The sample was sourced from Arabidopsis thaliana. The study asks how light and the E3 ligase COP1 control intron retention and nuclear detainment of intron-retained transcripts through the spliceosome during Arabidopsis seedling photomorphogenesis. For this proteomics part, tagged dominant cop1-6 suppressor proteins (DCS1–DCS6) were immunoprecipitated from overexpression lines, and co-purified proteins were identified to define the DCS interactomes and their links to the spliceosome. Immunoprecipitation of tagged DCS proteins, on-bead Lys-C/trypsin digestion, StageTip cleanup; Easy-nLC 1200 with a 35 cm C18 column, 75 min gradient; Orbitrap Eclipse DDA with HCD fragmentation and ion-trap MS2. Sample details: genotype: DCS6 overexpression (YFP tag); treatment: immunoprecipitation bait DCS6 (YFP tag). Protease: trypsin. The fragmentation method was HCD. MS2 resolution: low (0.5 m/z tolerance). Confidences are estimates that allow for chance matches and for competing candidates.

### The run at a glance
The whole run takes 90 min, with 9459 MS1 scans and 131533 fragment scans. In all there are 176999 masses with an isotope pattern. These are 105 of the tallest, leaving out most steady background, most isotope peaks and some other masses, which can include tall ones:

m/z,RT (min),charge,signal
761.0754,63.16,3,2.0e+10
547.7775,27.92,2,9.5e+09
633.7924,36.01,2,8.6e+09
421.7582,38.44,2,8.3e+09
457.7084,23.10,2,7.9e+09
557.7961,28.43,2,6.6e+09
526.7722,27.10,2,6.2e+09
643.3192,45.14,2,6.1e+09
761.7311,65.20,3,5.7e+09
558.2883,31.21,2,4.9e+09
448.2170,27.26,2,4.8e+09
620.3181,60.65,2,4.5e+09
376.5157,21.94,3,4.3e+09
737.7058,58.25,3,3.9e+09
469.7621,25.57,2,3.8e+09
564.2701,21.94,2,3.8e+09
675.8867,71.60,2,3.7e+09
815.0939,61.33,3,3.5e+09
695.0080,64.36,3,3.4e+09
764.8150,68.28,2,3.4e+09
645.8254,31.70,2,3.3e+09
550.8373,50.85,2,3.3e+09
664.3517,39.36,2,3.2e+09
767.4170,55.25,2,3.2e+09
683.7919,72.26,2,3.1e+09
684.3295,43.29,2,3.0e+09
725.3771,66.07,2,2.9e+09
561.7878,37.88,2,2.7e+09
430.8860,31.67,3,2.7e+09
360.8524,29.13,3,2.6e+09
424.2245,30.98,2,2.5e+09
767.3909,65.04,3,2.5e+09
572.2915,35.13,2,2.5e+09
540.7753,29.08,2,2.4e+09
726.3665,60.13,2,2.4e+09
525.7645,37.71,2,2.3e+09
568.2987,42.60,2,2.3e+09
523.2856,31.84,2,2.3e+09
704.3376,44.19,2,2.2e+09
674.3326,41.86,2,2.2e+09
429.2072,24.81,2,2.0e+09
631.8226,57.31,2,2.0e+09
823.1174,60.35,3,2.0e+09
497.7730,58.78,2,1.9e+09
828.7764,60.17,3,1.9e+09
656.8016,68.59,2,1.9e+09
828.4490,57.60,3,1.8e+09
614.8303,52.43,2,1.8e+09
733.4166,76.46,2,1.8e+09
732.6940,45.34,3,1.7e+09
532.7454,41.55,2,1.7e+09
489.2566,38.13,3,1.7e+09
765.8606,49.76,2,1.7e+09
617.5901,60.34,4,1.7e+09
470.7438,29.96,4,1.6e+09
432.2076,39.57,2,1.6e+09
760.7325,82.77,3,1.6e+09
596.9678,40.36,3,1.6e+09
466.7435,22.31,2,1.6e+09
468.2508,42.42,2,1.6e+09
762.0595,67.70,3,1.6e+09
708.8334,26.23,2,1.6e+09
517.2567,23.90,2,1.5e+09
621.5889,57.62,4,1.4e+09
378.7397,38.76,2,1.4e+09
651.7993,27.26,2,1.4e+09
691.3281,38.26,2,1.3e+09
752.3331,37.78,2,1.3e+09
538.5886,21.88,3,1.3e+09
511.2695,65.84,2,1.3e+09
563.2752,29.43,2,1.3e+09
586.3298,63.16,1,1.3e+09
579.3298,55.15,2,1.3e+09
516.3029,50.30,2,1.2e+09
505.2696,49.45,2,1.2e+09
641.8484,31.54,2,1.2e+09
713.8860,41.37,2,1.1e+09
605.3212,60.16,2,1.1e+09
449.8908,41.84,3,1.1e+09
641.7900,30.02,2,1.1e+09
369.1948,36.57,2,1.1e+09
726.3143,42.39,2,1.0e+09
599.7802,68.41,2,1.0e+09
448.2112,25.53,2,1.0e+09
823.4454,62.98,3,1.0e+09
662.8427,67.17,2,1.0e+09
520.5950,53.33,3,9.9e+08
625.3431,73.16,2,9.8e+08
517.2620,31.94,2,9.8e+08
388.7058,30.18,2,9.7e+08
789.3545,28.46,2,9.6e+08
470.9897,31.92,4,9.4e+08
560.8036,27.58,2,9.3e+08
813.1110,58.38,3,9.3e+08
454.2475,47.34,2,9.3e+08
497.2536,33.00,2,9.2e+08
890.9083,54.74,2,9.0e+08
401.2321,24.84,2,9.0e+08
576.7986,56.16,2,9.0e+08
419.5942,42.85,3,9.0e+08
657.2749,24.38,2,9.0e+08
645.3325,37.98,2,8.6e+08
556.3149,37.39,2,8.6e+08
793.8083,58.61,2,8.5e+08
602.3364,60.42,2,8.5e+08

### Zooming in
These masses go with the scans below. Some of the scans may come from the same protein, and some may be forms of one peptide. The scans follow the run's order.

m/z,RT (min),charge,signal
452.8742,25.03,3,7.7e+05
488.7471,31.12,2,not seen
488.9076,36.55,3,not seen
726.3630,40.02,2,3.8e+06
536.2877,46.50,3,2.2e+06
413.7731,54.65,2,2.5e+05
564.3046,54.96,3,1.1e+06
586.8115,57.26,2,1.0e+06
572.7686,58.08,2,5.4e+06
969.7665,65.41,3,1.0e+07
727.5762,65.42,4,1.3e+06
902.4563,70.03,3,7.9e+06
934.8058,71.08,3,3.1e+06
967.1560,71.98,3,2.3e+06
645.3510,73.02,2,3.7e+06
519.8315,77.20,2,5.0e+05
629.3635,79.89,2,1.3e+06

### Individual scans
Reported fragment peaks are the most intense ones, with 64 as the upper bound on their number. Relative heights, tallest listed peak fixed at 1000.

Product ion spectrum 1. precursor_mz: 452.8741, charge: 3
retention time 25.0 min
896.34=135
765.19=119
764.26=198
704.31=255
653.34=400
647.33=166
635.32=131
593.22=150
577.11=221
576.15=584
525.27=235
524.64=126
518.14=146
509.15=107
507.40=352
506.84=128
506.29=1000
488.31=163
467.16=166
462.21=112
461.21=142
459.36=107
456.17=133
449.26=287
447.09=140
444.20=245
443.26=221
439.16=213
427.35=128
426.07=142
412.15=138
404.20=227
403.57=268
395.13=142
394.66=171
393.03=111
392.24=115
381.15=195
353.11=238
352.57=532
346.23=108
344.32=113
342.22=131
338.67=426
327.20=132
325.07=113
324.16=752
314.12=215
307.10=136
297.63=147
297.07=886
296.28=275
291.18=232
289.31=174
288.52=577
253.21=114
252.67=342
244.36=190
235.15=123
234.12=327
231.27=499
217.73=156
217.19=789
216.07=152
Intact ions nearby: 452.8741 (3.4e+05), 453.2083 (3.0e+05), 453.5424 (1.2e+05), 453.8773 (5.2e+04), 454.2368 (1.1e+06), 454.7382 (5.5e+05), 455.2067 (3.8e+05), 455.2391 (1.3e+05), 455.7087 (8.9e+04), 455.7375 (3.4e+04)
Ion assignments:
ion	m/z
y2	234.12
y3	291.18
y4	392.24
y5	449.26
y6	506.29
y7	653.34
y7²⁺	327.20
y9	896.34
b2	324.16
b3	461.21
b3²⁺	231.27
b4	576.15
b4²⁺	288.52
b5	704.31
b5²⁺	352.57
b3-H2O	443.26
precursor-H2O³⁺	447.09
b4 M+1	577.11
Proposed peptide: HWHDQFGGTGSK
Match confidence: high, 99%

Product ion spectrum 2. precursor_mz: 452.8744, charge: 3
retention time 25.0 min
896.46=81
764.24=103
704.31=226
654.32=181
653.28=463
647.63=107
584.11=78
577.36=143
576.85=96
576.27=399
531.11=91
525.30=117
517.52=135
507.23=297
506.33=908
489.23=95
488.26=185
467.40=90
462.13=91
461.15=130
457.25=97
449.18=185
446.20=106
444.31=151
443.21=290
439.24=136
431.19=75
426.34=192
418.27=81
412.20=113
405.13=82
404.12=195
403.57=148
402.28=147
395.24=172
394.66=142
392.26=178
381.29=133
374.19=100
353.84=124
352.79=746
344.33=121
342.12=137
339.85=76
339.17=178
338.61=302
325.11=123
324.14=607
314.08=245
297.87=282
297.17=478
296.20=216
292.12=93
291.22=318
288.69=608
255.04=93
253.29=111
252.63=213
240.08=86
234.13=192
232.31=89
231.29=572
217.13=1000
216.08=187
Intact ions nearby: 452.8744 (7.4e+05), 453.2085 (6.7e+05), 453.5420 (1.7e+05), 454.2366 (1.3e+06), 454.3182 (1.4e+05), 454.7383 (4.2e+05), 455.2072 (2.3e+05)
The same precursor as scan 1 and at about the same time. Shared peaks include scan 1's b5, b5²⁺, y2, y3, y4, y6, y7 and y9.
Ion assignments:
ion	m/z
y2	234.13
y3	291.22
y4	392.26
y6	506.33
y7	653.28
y9	896.46
y10²⁺	517.52
b2	324.14
b3	461.15
b3²⁺	231.29
b4	576.27
b4²⁺	288.69
b5	704.31
b5²⁺	352.79
b6²⁺	426.34
y2-NH3	217.13
y4-H2O	374.19
y5-H2O	431.19
b3-H2O	443.21
a2	296.20
y5 or y9²⁺	449.18
y6 M+1	507.23
y7 M+1	654.32
Proposed peptide: HWHDQFGGTGSK
Match confidence: high, 99%

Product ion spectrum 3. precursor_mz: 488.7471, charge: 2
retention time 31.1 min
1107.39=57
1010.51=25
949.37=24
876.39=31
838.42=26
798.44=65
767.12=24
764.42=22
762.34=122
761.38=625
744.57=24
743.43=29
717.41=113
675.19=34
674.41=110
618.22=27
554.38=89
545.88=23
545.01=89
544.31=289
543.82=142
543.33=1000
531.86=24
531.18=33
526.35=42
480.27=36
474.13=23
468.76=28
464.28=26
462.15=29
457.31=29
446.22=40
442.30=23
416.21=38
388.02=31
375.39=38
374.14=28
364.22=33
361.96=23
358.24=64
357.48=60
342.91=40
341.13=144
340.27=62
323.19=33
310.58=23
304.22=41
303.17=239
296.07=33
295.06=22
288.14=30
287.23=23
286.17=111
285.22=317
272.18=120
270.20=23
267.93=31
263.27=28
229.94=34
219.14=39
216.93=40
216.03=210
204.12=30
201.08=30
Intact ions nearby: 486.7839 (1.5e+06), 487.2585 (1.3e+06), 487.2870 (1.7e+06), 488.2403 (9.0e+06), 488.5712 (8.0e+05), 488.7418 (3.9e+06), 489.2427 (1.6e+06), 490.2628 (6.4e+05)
Ion assignments:
ion	m/z
y2	288.14
y3	375.39
y4	446.22
y5	543.33
y5²⁺	272.18
y6	674.41
y7	761.38
b2	216.03
b3	303.17
b5	531.18
y2-H2O	270.20
y3-NH3	358.24
y5-NH3	526.35
y7-H2O	743.43
b3-H2O	285.22
b4-H2O	416.21
y7 M+1	762.34
Proposed peptide: TNSMPASIR
Match confidence: high, 99%

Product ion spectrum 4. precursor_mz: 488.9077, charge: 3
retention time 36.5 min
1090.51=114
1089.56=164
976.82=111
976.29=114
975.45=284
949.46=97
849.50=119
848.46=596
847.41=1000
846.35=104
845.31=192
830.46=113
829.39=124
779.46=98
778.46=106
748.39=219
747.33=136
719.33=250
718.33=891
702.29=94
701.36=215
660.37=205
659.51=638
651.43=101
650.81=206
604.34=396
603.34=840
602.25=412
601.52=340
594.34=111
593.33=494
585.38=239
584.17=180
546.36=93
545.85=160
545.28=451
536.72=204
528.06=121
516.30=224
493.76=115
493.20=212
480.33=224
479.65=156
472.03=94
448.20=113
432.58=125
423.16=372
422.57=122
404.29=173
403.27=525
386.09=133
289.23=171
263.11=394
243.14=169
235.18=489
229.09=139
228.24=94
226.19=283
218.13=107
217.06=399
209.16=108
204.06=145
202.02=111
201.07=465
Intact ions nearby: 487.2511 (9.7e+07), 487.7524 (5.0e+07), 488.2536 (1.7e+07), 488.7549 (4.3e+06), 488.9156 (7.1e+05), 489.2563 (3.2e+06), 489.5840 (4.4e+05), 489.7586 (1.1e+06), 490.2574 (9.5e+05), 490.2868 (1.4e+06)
Ion assignments:
ion	m/z
y2	289.23
y3	403.27
y4	516.30
y5	603.34
y6	718.33
y7	847.41
y8	975.45
y9	1089.56
y9²⁺	545.28
y10²⁺	602.25
y11²⁺	659.51
b2	263.11
b6	747.33
b8	949.46
y6-NH3	701.36
y7-H2O	829.39
a2	235.18
y3 M+1	404.29
y5 M+1	604.34
y6-NH3 M+1	702.29
y6 M+1	719.33
y7 M+1	848.46
y8 M+1	976.29
y9 M+1	1090.51
Proposed peptide: FDINKEDSLNNR
Match confidence: high, 99%

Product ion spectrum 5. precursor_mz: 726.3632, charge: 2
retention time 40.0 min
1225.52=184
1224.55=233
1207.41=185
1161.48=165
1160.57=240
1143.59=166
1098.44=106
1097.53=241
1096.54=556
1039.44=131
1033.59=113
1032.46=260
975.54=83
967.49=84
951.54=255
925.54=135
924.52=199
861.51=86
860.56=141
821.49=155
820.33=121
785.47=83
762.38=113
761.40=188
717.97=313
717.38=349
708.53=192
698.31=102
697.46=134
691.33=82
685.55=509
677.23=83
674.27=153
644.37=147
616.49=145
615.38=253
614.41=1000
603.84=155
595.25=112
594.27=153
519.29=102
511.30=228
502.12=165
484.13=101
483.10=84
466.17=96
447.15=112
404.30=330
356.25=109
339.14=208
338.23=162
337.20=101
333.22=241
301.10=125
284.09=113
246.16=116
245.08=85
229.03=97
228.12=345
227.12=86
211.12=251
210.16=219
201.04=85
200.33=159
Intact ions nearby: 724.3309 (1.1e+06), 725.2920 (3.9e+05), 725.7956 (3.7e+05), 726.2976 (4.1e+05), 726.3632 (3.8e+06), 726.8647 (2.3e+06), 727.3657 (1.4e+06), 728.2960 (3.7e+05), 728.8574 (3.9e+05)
Ion assignments:
ion	m/z
y2	246.16
y3	333.22
y4	404.30
y6	614.41
y7	761.40
y8	924.52
y9	1039.44
y10	1096.54
y11	1224.55
b2	228.12
b3	356.25
b6	691.33
b2-H2O	210.16
b2-NH3	211.12
b3-H2O	338.23
b3-NH3	339.14
b6-NH3	674.27
b7-H2O	820.33
b5-NH3 or y9-H2O²⁺	511.30
precursor-H2O²⁺	717.38
y6 M+1	615.38
y7 M+1	762.38
y8 M+1	925.54
y10 M+1	1097.53
y11 M+1	1225.52
Proposed peptide: QVQGDYM(ox)PIASVK
Match confidence: high, 99%

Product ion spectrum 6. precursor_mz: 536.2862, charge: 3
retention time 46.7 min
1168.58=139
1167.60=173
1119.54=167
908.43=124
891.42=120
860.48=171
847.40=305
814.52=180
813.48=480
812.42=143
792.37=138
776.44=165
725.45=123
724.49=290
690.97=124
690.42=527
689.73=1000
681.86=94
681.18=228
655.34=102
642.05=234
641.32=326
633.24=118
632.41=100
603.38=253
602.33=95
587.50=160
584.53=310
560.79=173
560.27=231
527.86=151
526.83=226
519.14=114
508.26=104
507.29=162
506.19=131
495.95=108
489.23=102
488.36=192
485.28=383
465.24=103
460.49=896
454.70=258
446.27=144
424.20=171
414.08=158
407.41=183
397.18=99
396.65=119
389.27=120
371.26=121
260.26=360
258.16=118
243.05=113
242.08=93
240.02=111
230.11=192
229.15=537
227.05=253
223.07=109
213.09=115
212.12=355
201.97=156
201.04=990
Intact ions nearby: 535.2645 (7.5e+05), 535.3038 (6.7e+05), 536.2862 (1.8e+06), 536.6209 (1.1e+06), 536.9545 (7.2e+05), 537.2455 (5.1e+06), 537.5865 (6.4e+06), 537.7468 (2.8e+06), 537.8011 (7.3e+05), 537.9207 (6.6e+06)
Ion assignments:
ion	m/z
y2	260.26
y3	389.27
y4	488.36
y5	587.50
y6	724.49
y10	1167.60
y10²⁺	584.53
y11²⁺	641.32
y12²⁺	689.73
y12³⁺	460.49
b2	229.15
b10	1119.54
b10²⁺	560.27
y3-H2O	371.26
a2	201.04
y6 M+1	725.45
y10 M+1	1168.58
Proposed peptide: VEPNSDLQHVVEIK
Match confidence: high, 99%

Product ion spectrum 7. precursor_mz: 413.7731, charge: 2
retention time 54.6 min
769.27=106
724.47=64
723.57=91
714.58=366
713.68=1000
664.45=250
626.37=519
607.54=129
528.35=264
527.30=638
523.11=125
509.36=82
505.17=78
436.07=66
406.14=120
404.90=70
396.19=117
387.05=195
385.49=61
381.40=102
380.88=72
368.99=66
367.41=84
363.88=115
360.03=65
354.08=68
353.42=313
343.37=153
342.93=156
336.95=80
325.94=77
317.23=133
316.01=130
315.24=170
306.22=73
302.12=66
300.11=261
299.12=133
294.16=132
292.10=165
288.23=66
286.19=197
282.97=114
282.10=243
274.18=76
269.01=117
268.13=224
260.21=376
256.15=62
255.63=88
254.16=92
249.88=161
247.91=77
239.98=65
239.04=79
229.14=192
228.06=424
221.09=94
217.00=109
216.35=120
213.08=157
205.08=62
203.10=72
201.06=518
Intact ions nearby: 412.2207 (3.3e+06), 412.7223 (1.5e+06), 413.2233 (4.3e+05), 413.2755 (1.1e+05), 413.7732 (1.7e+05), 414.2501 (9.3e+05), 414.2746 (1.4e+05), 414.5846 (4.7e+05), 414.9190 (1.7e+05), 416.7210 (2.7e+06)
Ion assignments:
ion	m/z
y2	260.21
y3	317.23
y5	527.30
y6	626.37
b2	201.06
b3	300.11
y3-H2O	299.12
b3-H2O	282.10
precursor-H2O²⁺	404.90
y5 M+1	528.35
Proposed peptide: LSVLPGLK
Match confidence: fairly high, 95%

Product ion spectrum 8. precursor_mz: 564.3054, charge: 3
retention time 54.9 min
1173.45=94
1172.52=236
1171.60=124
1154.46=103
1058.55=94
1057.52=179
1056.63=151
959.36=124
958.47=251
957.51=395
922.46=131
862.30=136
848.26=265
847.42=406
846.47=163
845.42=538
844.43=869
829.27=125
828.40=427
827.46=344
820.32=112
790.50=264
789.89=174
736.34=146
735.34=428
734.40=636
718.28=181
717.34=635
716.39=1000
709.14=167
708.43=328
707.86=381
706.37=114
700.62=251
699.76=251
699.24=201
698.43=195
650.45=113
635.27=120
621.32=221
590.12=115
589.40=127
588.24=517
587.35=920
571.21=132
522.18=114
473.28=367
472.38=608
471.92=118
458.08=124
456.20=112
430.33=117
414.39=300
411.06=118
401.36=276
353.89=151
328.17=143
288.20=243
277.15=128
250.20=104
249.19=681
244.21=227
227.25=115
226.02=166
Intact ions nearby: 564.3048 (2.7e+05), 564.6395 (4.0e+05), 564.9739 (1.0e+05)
Ion assignments:
ion	m/z
y2	288.20
y3	401.36
y4	472.38
y5	587.35
y6	716.39
y7	844.43
y8	957.51
y9	1056.63
y10	1171.60
y11²⁺	650.45
y12²⁺	707.86
y13²⁺	789.89
b2	277.15
b5	635.27
b6	734.40
b7	847.42
a2	249.19
a6	706.37
y7 M+1	845.42
b7 M+1	848.26
y8 M+1	958.47
Proposed peptide: LYDKDVLQEDAILR
Match confidence: high, 99%

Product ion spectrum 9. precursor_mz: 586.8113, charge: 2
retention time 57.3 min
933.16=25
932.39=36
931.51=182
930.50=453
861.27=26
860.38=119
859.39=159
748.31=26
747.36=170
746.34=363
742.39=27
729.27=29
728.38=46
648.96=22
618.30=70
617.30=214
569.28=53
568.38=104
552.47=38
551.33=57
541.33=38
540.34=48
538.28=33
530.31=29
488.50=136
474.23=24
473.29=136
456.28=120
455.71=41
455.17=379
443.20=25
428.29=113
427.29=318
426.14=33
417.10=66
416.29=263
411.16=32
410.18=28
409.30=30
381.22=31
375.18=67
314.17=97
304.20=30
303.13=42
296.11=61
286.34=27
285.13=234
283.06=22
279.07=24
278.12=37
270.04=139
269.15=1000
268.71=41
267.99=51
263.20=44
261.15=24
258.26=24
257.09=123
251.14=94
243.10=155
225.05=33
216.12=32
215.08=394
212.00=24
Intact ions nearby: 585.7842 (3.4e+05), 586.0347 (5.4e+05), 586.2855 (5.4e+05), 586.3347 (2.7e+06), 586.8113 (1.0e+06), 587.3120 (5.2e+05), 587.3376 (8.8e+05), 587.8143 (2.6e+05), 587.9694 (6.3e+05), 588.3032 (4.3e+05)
Ion assignments:
ion	m/z
y3	375.18
y5	617.30
y6	746.34
y7	859.39
y8	930.50
b2	243.10
b3	314.17
b4	427.29
y6-H2O	728.38
b2-H2O	225.05
b3-H2O	296.11
b4-H2O	409.30
b5-H2O	538.28
a2	215.08
b4 M+1	428.29
y5 M+1	618.30
y6 M+1	747.36
y8 M+1	931.51
Proposed peptide: EIALEELAER
Match confidence: high, 99%

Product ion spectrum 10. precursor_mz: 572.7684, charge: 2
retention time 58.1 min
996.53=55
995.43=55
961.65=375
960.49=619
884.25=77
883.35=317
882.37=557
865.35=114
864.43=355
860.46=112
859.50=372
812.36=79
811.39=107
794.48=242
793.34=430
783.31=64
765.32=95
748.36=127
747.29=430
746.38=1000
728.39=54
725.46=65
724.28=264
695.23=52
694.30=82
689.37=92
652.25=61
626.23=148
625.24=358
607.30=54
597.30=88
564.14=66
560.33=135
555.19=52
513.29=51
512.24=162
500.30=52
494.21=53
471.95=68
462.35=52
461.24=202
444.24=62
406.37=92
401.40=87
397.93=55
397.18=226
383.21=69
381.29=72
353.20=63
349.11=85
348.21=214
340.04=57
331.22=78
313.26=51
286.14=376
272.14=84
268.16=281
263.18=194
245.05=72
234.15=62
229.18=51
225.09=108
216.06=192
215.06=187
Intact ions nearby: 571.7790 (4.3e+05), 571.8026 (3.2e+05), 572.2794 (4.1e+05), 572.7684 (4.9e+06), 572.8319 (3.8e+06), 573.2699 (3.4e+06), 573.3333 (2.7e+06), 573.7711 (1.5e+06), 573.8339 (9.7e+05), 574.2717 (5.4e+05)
Ion assignments:
ion	m/z
y2	263.18
y7	748.36
b2	225.09
b3	340.04
b4	397.18
b5	512.24
b6	625.24
b7	724.28
b8	811.39
b8²⁺	406.37
b9	882.37
b10	995.43
y2-H2O	245.05
b5-H2O	494.21
b6-H2O	607.30
b8-H2O	793.34
b9-H2O	864.43
a6	597.30
a8	783.31
b5 M+1	513.29
b6 M+1	626.23
b7 M+1	725.46
b8-H2O M+1	794.48
b9-H2O M+1	865.35
b9 M+1	883.35
Proposed peptide: SHDGDIVSAIM
Match confidence: high, 99%

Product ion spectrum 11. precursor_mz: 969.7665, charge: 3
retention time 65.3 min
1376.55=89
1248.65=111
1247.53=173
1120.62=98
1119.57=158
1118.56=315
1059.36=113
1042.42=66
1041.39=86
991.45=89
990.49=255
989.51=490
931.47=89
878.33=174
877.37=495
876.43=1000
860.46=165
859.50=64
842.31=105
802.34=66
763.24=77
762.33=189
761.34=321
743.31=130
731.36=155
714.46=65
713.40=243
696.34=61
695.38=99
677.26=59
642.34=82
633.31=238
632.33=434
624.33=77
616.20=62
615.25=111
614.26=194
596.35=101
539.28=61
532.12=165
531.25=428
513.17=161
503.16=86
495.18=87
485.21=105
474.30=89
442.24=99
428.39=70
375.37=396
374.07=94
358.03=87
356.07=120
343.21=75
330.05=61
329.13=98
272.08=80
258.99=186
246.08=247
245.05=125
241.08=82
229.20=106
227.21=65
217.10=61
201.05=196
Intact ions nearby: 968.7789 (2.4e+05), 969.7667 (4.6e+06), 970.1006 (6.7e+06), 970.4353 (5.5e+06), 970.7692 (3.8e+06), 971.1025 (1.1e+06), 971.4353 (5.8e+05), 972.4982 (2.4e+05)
Ion assignments:
ion	m/z
y2	246.08
y3	375.37
y4	474.30
y7	761.34
y8	876.43
y9	989.51
y9²⁺	495.18
y10	1118.56
y11	1247.53
y11²⁺	624.33
y12	1376.55
b2	201.05
b3	272.08
b8	731.36
b9	860.46
b10	931.47
b11	1059.36
y7-H2O	743.31
y8-NH3	859.50
b5-H2O	442.24
b8-H2O	713.40
b9-H2O	842.31
y5 or b6	531.25
b7-H2O or y6-H2O	614.26
y6 or b7	632.33
b8-H2O M+1	714.46
y7 M+1	762.33
y8 M+1	877.37
y9 M+1	990.49
y10 M+1	1119.57
y11 M+1	1248.65
Proposed peptide: AEASTATVEAQVEEDEEEIDETGVEAR
Match confidence: high, 99%

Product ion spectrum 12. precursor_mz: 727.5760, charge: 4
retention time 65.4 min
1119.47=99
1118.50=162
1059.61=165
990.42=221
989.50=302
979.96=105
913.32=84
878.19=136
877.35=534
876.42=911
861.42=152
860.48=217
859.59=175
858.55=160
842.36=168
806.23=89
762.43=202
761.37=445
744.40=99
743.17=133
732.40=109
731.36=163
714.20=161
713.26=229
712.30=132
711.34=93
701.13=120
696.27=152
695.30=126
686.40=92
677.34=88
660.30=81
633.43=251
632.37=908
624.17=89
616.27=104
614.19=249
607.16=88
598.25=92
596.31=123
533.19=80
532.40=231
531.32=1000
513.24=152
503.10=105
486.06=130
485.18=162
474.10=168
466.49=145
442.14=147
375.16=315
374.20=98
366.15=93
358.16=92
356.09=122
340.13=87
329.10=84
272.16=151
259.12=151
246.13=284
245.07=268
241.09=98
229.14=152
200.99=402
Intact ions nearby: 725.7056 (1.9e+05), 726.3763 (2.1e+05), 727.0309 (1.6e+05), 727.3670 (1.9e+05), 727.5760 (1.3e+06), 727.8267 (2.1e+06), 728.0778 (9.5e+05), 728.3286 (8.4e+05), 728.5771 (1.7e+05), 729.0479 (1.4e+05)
Same neutral mass as scan 11, in a different charge state and at about the same time. Recurring here: that scan's b9, b11, y2, y3, y7, y8, y9 and y10.
Ion assignments:
ion	m/z
y2	246.13
y3	375.16
y5	531.32
y6	632.37
y7	761.37
y8	876.42
y9	989.50
y10	1118.50
b2	200.99
b3	272.16
b8	731.36
b9	860.48
b11	1059.61
y2-NH3	229.14
y3-NH3	358.16
b9-H2O	842.36
b6-H2O or y5-H2O	513.24
y5 M+1	532.40
y6 M+1	633.43
y7 M+1	762.43
b9 M+1	861.42
y8 M+1	877.35
y9 M+1	990.42
y10 M+1	1119.47
Proposed peptide: AEASTATVEAQVEEDEEEIDETGVEAR
Match confidence: high, 99%

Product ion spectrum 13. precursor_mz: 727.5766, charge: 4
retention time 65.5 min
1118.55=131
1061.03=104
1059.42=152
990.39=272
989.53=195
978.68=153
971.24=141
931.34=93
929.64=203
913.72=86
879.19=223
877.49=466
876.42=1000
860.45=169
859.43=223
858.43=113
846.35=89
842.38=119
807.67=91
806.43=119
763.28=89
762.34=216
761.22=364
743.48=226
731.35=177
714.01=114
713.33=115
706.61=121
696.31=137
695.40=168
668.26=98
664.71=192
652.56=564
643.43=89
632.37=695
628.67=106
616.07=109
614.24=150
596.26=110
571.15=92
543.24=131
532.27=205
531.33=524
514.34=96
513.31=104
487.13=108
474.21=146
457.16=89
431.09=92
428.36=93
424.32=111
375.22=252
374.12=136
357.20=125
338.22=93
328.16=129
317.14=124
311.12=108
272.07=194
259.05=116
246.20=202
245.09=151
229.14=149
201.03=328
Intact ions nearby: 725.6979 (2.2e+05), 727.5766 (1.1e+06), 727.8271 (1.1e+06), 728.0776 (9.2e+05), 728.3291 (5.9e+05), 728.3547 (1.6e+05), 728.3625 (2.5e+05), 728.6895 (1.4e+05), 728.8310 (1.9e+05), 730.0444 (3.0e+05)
The same neutral mass as scan 11, at another charge and at about the same time. The peaks in common include that scan's b11, y2, y3, y4, y7, y8, y9 and y10.
Ion assignments:
ion	m/z
y2	246.20
y3	375.22
y4	474.21
y5	531.33
y6	632.37
y7	761.22
y8	876.42
y9	989.53
y10	1118.55
b2	201.03
b3	272.07
b8	731.35
b11	1059.42
y2-NH3	229.14
y3-H2O	357.20
y8-H2O	858.43
y8-NH3	859.43
b8-H2O	713.33
b9-H2O	842.38
y5-H2O or b6-H2O	513.31
y5 M+1	532.27
y7 M+1	762.34
y8 M+1	877.49
Proposed peptide: AEASTATVEAQVEEDEEEIDETGVEAR
Match confidence: high, 99%

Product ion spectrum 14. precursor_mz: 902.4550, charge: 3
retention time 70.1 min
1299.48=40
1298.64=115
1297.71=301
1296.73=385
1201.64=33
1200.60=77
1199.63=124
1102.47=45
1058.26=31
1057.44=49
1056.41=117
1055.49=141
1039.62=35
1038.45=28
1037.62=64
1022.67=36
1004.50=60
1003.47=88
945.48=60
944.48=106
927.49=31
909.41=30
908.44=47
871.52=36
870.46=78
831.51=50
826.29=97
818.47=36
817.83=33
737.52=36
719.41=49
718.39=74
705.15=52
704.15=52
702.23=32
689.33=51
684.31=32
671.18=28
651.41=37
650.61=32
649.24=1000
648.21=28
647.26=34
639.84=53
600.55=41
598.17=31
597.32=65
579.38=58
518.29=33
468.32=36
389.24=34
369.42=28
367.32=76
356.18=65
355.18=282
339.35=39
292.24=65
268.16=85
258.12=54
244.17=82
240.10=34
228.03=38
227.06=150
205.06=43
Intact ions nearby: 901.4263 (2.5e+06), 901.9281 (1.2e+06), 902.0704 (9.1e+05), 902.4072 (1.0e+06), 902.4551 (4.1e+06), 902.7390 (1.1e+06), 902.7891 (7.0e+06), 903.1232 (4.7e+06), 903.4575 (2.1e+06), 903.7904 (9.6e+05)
Ion assignments:
ion	m/z
y3	389.24
y4	518.29
y5	647.26
y6	718.39
y7	831.51
y9	1003.47
y11	1199.63
y12	1296.73
y12²⁺	649.24
y15²⁺	826.29
b3	268.16
b4	367.32
b5	468.32
b6	597.32
b7	684.31
b9	870.46
b10	927.49
b11	1055.49
y2-H2O	258.12
b6-H2O	579.38
a3	240.10
b6 M+1	598.17
b9 M+1	871.52
y9 M+1	1004.50
b11 M+1	1056.41
y11 M+1	1200.60
y12 M+1	1297.71
Proposed peptide: PAVVTESADGQPEQPPVTAIAEELEK
Match confidence: high, 99%

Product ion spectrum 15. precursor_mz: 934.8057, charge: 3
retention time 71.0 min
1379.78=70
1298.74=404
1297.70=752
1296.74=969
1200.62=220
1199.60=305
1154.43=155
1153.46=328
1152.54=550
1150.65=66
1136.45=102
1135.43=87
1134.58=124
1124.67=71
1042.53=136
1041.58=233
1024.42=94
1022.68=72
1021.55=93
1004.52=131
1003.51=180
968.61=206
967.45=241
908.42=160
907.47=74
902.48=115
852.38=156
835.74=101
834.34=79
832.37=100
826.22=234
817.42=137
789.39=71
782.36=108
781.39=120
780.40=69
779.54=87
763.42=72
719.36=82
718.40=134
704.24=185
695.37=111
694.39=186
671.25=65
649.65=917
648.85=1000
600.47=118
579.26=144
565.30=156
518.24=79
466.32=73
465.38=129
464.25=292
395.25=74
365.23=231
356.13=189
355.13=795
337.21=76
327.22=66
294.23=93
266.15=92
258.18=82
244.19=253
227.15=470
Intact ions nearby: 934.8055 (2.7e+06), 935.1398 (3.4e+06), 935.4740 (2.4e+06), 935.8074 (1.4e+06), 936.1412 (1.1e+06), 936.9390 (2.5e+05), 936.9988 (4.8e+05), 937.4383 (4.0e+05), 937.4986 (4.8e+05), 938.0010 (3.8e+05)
Relative to scan 14, this peptide measures about 97.05 Da heavier. Recurring here: that scan's y4, y6, y9, y11, y12, y12²⁺ and y15²⁺. Moved by the same mass: that scan's b3 to 365.23 (b4 here), b4 to 464.25 (b5 here), b5 to 565.30 (b6 here), b6 to 694.39 (b7 here), b7 to 781.39 (b8 here).
Ion assignments:
ion	m/z
y4	518.24
y6	718.40
y8	902.48
y9	1003.51
y11	1199.60
y11²⁺	600.47
y12	1296.74
y12²⁺	648.85
y15²⁺	826.22
b3	266.15
b4	365.23
b5	464.25
b6	565.30
b7	694.39
b8	781.39
b9	852.38
b10	967.45
b11	1024.42
b12	1152.54
y2-H2O	258.18
b8-H2O	763.42
b9-H2O	834.34
a4	337.21
y15-NH3²⁺ or y15-H2O²⁺	817.42
y6 M+1	719.36
y9 M+1	1004.52
b12 M+1	1153.46
y11 M+1	1200.62
y12 M+1	1297.70
Proposed peptide: PPAVVTESADGQPEQPPVTAIAEELEK
Match confidence: high, 99%

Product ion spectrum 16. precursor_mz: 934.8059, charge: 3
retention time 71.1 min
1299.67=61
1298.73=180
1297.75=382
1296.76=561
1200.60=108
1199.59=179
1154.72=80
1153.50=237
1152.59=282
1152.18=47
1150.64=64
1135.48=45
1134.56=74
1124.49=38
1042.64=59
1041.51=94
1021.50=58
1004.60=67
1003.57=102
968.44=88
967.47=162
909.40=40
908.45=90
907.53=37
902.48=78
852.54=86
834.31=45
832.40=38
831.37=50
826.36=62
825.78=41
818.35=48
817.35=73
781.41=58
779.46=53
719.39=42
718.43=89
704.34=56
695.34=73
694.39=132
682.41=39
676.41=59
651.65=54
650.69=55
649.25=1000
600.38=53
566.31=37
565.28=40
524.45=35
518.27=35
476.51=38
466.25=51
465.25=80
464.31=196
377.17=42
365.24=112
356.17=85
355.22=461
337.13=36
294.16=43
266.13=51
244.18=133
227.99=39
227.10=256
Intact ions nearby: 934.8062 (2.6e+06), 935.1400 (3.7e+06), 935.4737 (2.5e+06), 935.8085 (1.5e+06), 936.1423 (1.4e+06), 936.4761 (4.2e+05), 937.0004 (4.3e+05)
The same precursor as scan 15 and at about the same time. Recurring here: that scan's y4, y6, y8, y9, y11, y11²⁺, y12 and y12²⁺.
Ion assignments:
ion	m/z
y4	518.27
y6	718.43
y7	831.37
y8	902.48
y9	1003.57
y11	1199.59
y11²⁺	600.38
y12	1296.76
y12²⁺	649.25
b3	266.13
b4	365.24
b5	464.31
b6	565.28
b7	694.39
b8	781.41
b9	852.54
b10	967.47
b12	1152.59
b7-H2O	676.41
b5 M+1	465.25
b7 M+1	695.34
y6 M+1	719.39
b10 M+1	968.44
y9 M+1	1004.60
b12 M+1	1153.50
y11 M+1	1200.60
y12 M+1	1297.75
Proposed peptide: PPAVVTESADGQPEQPPVTAIAEELEK
Match confidence: high, 99%

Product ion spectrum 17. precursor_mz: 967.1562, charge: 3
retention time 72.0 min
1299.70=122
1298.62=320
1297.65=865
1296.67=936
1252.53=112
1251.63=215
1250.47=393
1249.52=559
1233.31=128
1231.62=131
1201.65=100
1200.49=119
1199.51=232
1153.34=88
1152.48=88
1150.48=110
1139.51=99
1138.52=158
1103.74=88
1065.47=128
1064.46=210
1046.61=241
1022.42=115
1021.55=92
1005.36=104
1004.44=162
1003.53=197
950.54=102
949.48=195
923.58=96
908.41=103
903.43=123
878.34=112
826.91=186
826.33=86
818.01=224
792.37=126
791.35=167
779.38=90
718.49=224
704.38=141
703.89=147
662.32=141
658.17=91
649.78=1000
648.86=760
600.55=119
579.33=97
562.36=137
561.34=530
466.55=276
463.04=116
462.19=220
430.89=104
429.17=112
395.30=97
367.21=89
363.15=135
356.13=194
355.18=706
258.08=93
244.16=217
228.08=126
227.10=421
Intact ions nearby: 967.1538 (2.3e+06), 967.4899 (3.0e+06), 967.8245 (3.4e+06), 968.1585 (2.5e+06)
Against scan 16, this peptide measures about 97.05 Da heavier. Recurring here: that scan's y9, y11, y12 and y12²⁺. Moved by the same mass: scan 16's b3 to 363.15 (b4 here), b4 to 462.19 (b5 here), b5 to 561.34 (b6 here), b6 to 662.32 (b7 here), b7 to 791.35 (b8 here).
Ion assignments:
ion	m/z
y9	1003.53
y11	1199.51
y12	1296.67
y12²⁺	648.86
b4	363.15
b5	462.19
b6	561.34
b7	662.32
b8	791.35
b9	878.34
b10	949.48
b11	1064.46
b13	1249.52
y2-H2O	258.08
b13-H2O	1231.62
b6 M+1	562.36
b10 M+1	950.54
b11 M+1	1065.47
y11 M+1	1200.49
b13 M+1	1250.47
y12 M+1	1297.65
Proposed peptide: PPPAVVTESADGQPEQPPVTAIAEELEK
Match confidence: fairly high, 90%

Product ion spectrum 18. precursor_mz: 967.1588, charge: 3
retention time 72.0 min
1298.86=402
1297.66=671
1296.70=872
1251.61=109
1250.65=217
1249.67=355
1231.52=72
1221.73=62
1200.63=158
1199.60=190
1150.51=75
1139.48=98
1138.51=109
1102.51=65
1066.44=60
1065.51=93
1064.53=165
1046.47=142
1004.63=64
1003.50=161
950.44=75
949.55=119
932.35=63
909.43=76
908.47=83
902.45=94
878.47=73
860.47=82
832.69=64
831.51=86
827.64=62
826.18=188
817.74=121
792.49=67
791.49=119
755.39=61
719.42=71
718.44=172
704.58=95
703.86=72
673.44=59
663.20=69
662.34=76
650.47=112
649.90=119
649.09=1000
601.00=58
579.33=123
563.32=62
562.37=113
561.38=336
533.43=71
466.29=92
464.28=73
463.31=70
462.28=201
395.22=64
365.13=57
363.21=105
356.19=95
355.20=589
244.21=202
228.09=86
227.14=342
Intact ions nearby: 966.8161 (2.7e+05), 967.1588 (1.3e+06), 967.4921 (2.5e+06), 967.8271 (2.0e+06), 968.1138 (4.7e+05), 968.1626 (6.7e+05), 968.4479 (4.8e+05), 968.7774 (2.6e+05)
The same precursor as scan 17 and at about the same time. Recurring here: scan 17's b9, b10, b11, b13, y9, y11, y12 and y12²⁺.
Ion assignments:
ion	m/z
y6	718.44
y7	831.51
y8	902.45
y9	1003.50
y10	1102.51
y11	1199.60
y12	1296.70
y12²⁺	649.09
y15²⁺	826.18
b4	363.21
b5	462.28
b6	561.38
b7	662.34
b8	791.49
b9	878.47
b10	949.55
b11	1064.53
b13	1249.67
b9-H2O	860.47
b13-H2O	1231.52
b5 M+1	463.31
b6 M+1	562.37
y6 M+1	719.42
b8 M+1	792.49
b10 M+1	950.44
y9 M+1	1004.63
b11 M+1	1065.51
y11 M+1	1200.63
b13 M+1	1250.65
y12 M+1	1297.66
Proposed peptide: PPPAVVTESADGQPEQPPVTAIAEELEK
Match confidence: high, 99%

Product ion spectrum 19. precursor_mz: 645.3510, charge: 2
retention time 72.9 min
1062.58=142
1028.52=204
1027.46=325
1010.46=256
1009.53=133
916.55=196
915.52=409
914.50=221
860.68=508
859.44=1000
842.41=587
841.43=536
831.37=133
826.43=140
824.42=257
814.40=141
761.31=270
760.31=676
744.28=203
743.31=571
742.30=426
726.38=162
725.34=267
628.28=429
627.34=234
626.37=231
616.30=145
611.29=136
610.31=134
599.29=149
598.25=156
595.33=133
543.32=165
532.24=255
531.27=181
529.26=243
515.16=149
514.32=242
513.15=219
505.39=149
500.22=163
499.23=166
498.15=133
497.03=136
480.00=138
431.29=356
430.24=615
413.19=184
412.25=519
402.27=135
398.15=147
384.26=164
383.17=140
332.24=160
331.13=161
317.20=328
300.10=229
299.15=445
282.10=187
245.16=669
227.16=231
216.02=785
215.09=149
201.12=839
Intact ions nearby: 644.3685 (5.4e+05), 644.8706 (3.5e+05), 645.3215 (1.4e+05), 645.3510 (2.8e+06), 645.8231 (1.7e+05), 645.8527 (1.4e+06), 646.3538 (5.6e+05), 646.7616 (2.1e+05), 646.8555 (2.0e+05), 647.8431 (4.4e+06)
Ion assignments:
ion	m/z
y2	245.16
y3	332.24
b2	216.02
b3	317.20
b4	430.24
b5	531.27
b7	760.31
b8	859.44
y2-H2O	227.16
y6-H2O	626.37
y6-NH3	627.34
b3-H2O	299.15
b4-H2O	412.25
b5-NH3	514.32
b6-H2O	628.28
b7-H2O	742.30
b7-NH3	743.31
b8-H2O	841.43
b10-H2O	1027.46
a4	402.27
b7-NH3 M+1	744.28
b7 M+1	761.31
Proposed peptide: SQTITDNVVSIL
Match confidence: high, 99%

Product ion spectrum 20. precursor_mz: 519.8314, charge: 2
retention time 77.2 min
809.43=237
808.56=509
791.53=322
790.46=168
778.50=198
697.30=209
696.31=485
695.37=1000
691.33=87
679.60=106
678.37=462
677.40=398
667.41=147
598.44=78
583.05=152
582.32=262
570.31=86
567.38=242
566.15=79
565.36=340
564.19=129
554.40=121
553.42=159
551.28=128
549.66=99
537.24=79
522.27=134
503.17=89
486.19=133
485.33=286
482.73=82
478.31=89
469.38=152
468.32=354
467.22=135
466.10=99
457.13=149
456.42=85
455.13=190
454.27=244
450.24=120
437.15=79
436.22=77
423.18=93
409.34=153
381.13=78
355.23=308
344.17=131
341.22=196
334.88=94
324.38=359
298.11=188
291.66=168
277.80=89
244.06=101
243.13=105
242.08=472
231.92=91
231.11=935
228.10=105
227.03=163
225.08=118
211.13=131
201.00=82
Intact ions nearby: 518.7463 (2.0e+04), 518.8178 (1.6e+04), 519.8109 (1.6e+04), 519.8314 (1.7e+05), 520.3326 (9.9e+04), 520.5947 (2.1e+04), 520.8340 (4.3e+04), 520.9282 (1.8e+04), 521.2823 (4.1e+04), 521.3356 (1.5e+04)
Ion assignments:
ion	m/z
y2	231.11
y3	344.17
b2	242.08
b3	341.22
b5	485.33
b6	582.32
b7	695.37
b8	808.56
b2-NH3	225.08
b4-NH3	381.13
b5-H2O	467.22
b7-H2O	677.40
b8-H2O	790.46
b7 M+1	696.31
b8 M+1	809.43
Proposed peptide: LQVGSPIIIV
Match confidence: high, 99%

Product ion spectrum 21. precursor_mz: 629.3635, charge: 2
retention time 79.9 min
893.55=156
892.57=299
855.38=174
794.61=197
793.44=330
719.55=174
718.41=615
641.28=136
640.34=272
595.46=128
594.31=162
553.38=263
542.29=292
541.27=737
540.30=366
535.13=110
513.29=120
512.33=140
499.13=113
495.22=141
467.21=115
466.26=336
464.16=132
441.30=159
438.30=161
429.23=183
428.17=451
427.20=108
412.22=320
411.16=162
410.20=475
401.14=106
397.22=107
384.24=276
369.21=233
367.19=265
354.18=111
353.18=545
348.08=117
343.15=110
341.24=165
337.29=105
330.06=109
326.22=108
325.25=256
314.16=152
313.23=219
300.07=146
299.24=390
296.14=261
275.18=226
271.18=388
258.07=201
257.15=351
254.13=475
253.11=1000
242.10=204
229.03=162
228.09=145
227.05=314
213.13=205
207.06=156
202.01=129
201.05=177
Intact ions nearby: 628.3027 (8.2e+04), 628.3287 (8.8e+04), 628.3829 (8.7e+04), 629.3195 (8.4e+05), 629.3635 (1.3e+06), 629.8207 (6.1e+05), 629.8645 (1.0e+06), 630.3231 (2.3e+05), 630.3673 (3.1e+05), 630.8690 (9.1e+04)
Ion assignments:
ion	m/z
y2	253.11
y7	718.41
b4	299.24
b5	412.22
b6	540.30
b9	793.44
b10	892.57
a4	271.18
a5	384.24
y7 M+1	719.55
b9 M+1	794.61
b10 M+1	893.55
Proposed peptide: AGAVLQPGVVLSF
Match confidence: high, 98%

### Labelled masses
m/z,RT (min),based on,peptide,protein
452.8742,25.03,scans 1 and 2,HWHDQFGGTGSK,Replication factor C subunit 1 (A0A7G2FCM3)
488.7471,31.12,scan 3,TNSMPASIR,GMT1
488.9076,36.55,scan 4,FDINKEDSLNNR,GMT1
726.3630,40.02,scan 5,QVQGDYM(ox)PIASVK,RPL13D
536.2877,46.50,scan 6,VEPNSDLQHVVEIK,MAP1A
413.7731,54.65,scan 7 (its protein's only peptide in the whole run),LSVLPGLK,Translation initiation factor eIF2 assembly protein (A0A178UVD7) (rests on one peptide)
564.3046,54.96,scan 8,LYDKDVLQEDAILR,Translation initiation factor eIF2B subunit epsilon (O64760)
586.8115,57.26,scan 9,EIALEELAER,Replication factor C subunit 1 (A0A7G2FCM3)
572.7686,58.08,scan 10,SHDGDIVSAIM,At3g49470
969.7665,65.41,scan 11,AEASTATVEAQVEEDEEEIDETGVEAR,At3g49470
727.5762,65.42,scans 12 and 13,AEASTATVEAQVEEDEEEIDETGVEAR,At3g49470
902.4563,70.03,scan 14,PAVVTESADGQPEQPPVTAIAEELEK,At3g49470
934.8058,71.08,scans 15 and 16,PPAVVTESADGQPEQPPVTAIAEELEK,At3g49470
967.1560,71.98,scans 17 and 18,PPPAVVTESADGQPEQPPVTAIAEELEK,At3g49470
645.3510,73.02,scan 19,SQTITDNVVSIL,EXO70A1
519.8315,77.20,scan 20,LQVGSPIIIV,CRR42
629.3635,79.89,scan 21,AGAVLQPGVVLSF,Translation initiation factor eIF2B subunit epsilon (O64760)

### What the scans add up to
- Scans 1, 2 and 9: 2 peptides of Replication factor C subunit 1 (AT9943_LOCUS19747, A0A7G2FCM3). These scans cover residues 755-766 and 936-945 of its 1341 residues.
- Scans 3 and 4: 2 peptides of Glycosylinositol phosphorylceramide mannosyl transferase 1 (GMT1, Q9LY62). These scans cover residues 139-150 and 243-251 of its 334 residues.
- Scans 8 and 21: 2 peptides of Translation initiation factor eIF2B subunit epsilon (At2g34970, O64760). These scans cover residues 408-420 and 671-684 of its 730 residues.
- Scans 10, 11, 12, 13, 14, 15, 16, 17 and 18: 5 peptides of Nascent polypeptide-associated complex subunit alpha-like protein 2 (At3g49470, Q94JX9). These scans cover residues 3-30, 155-181 and 203-213 of its 217 residues.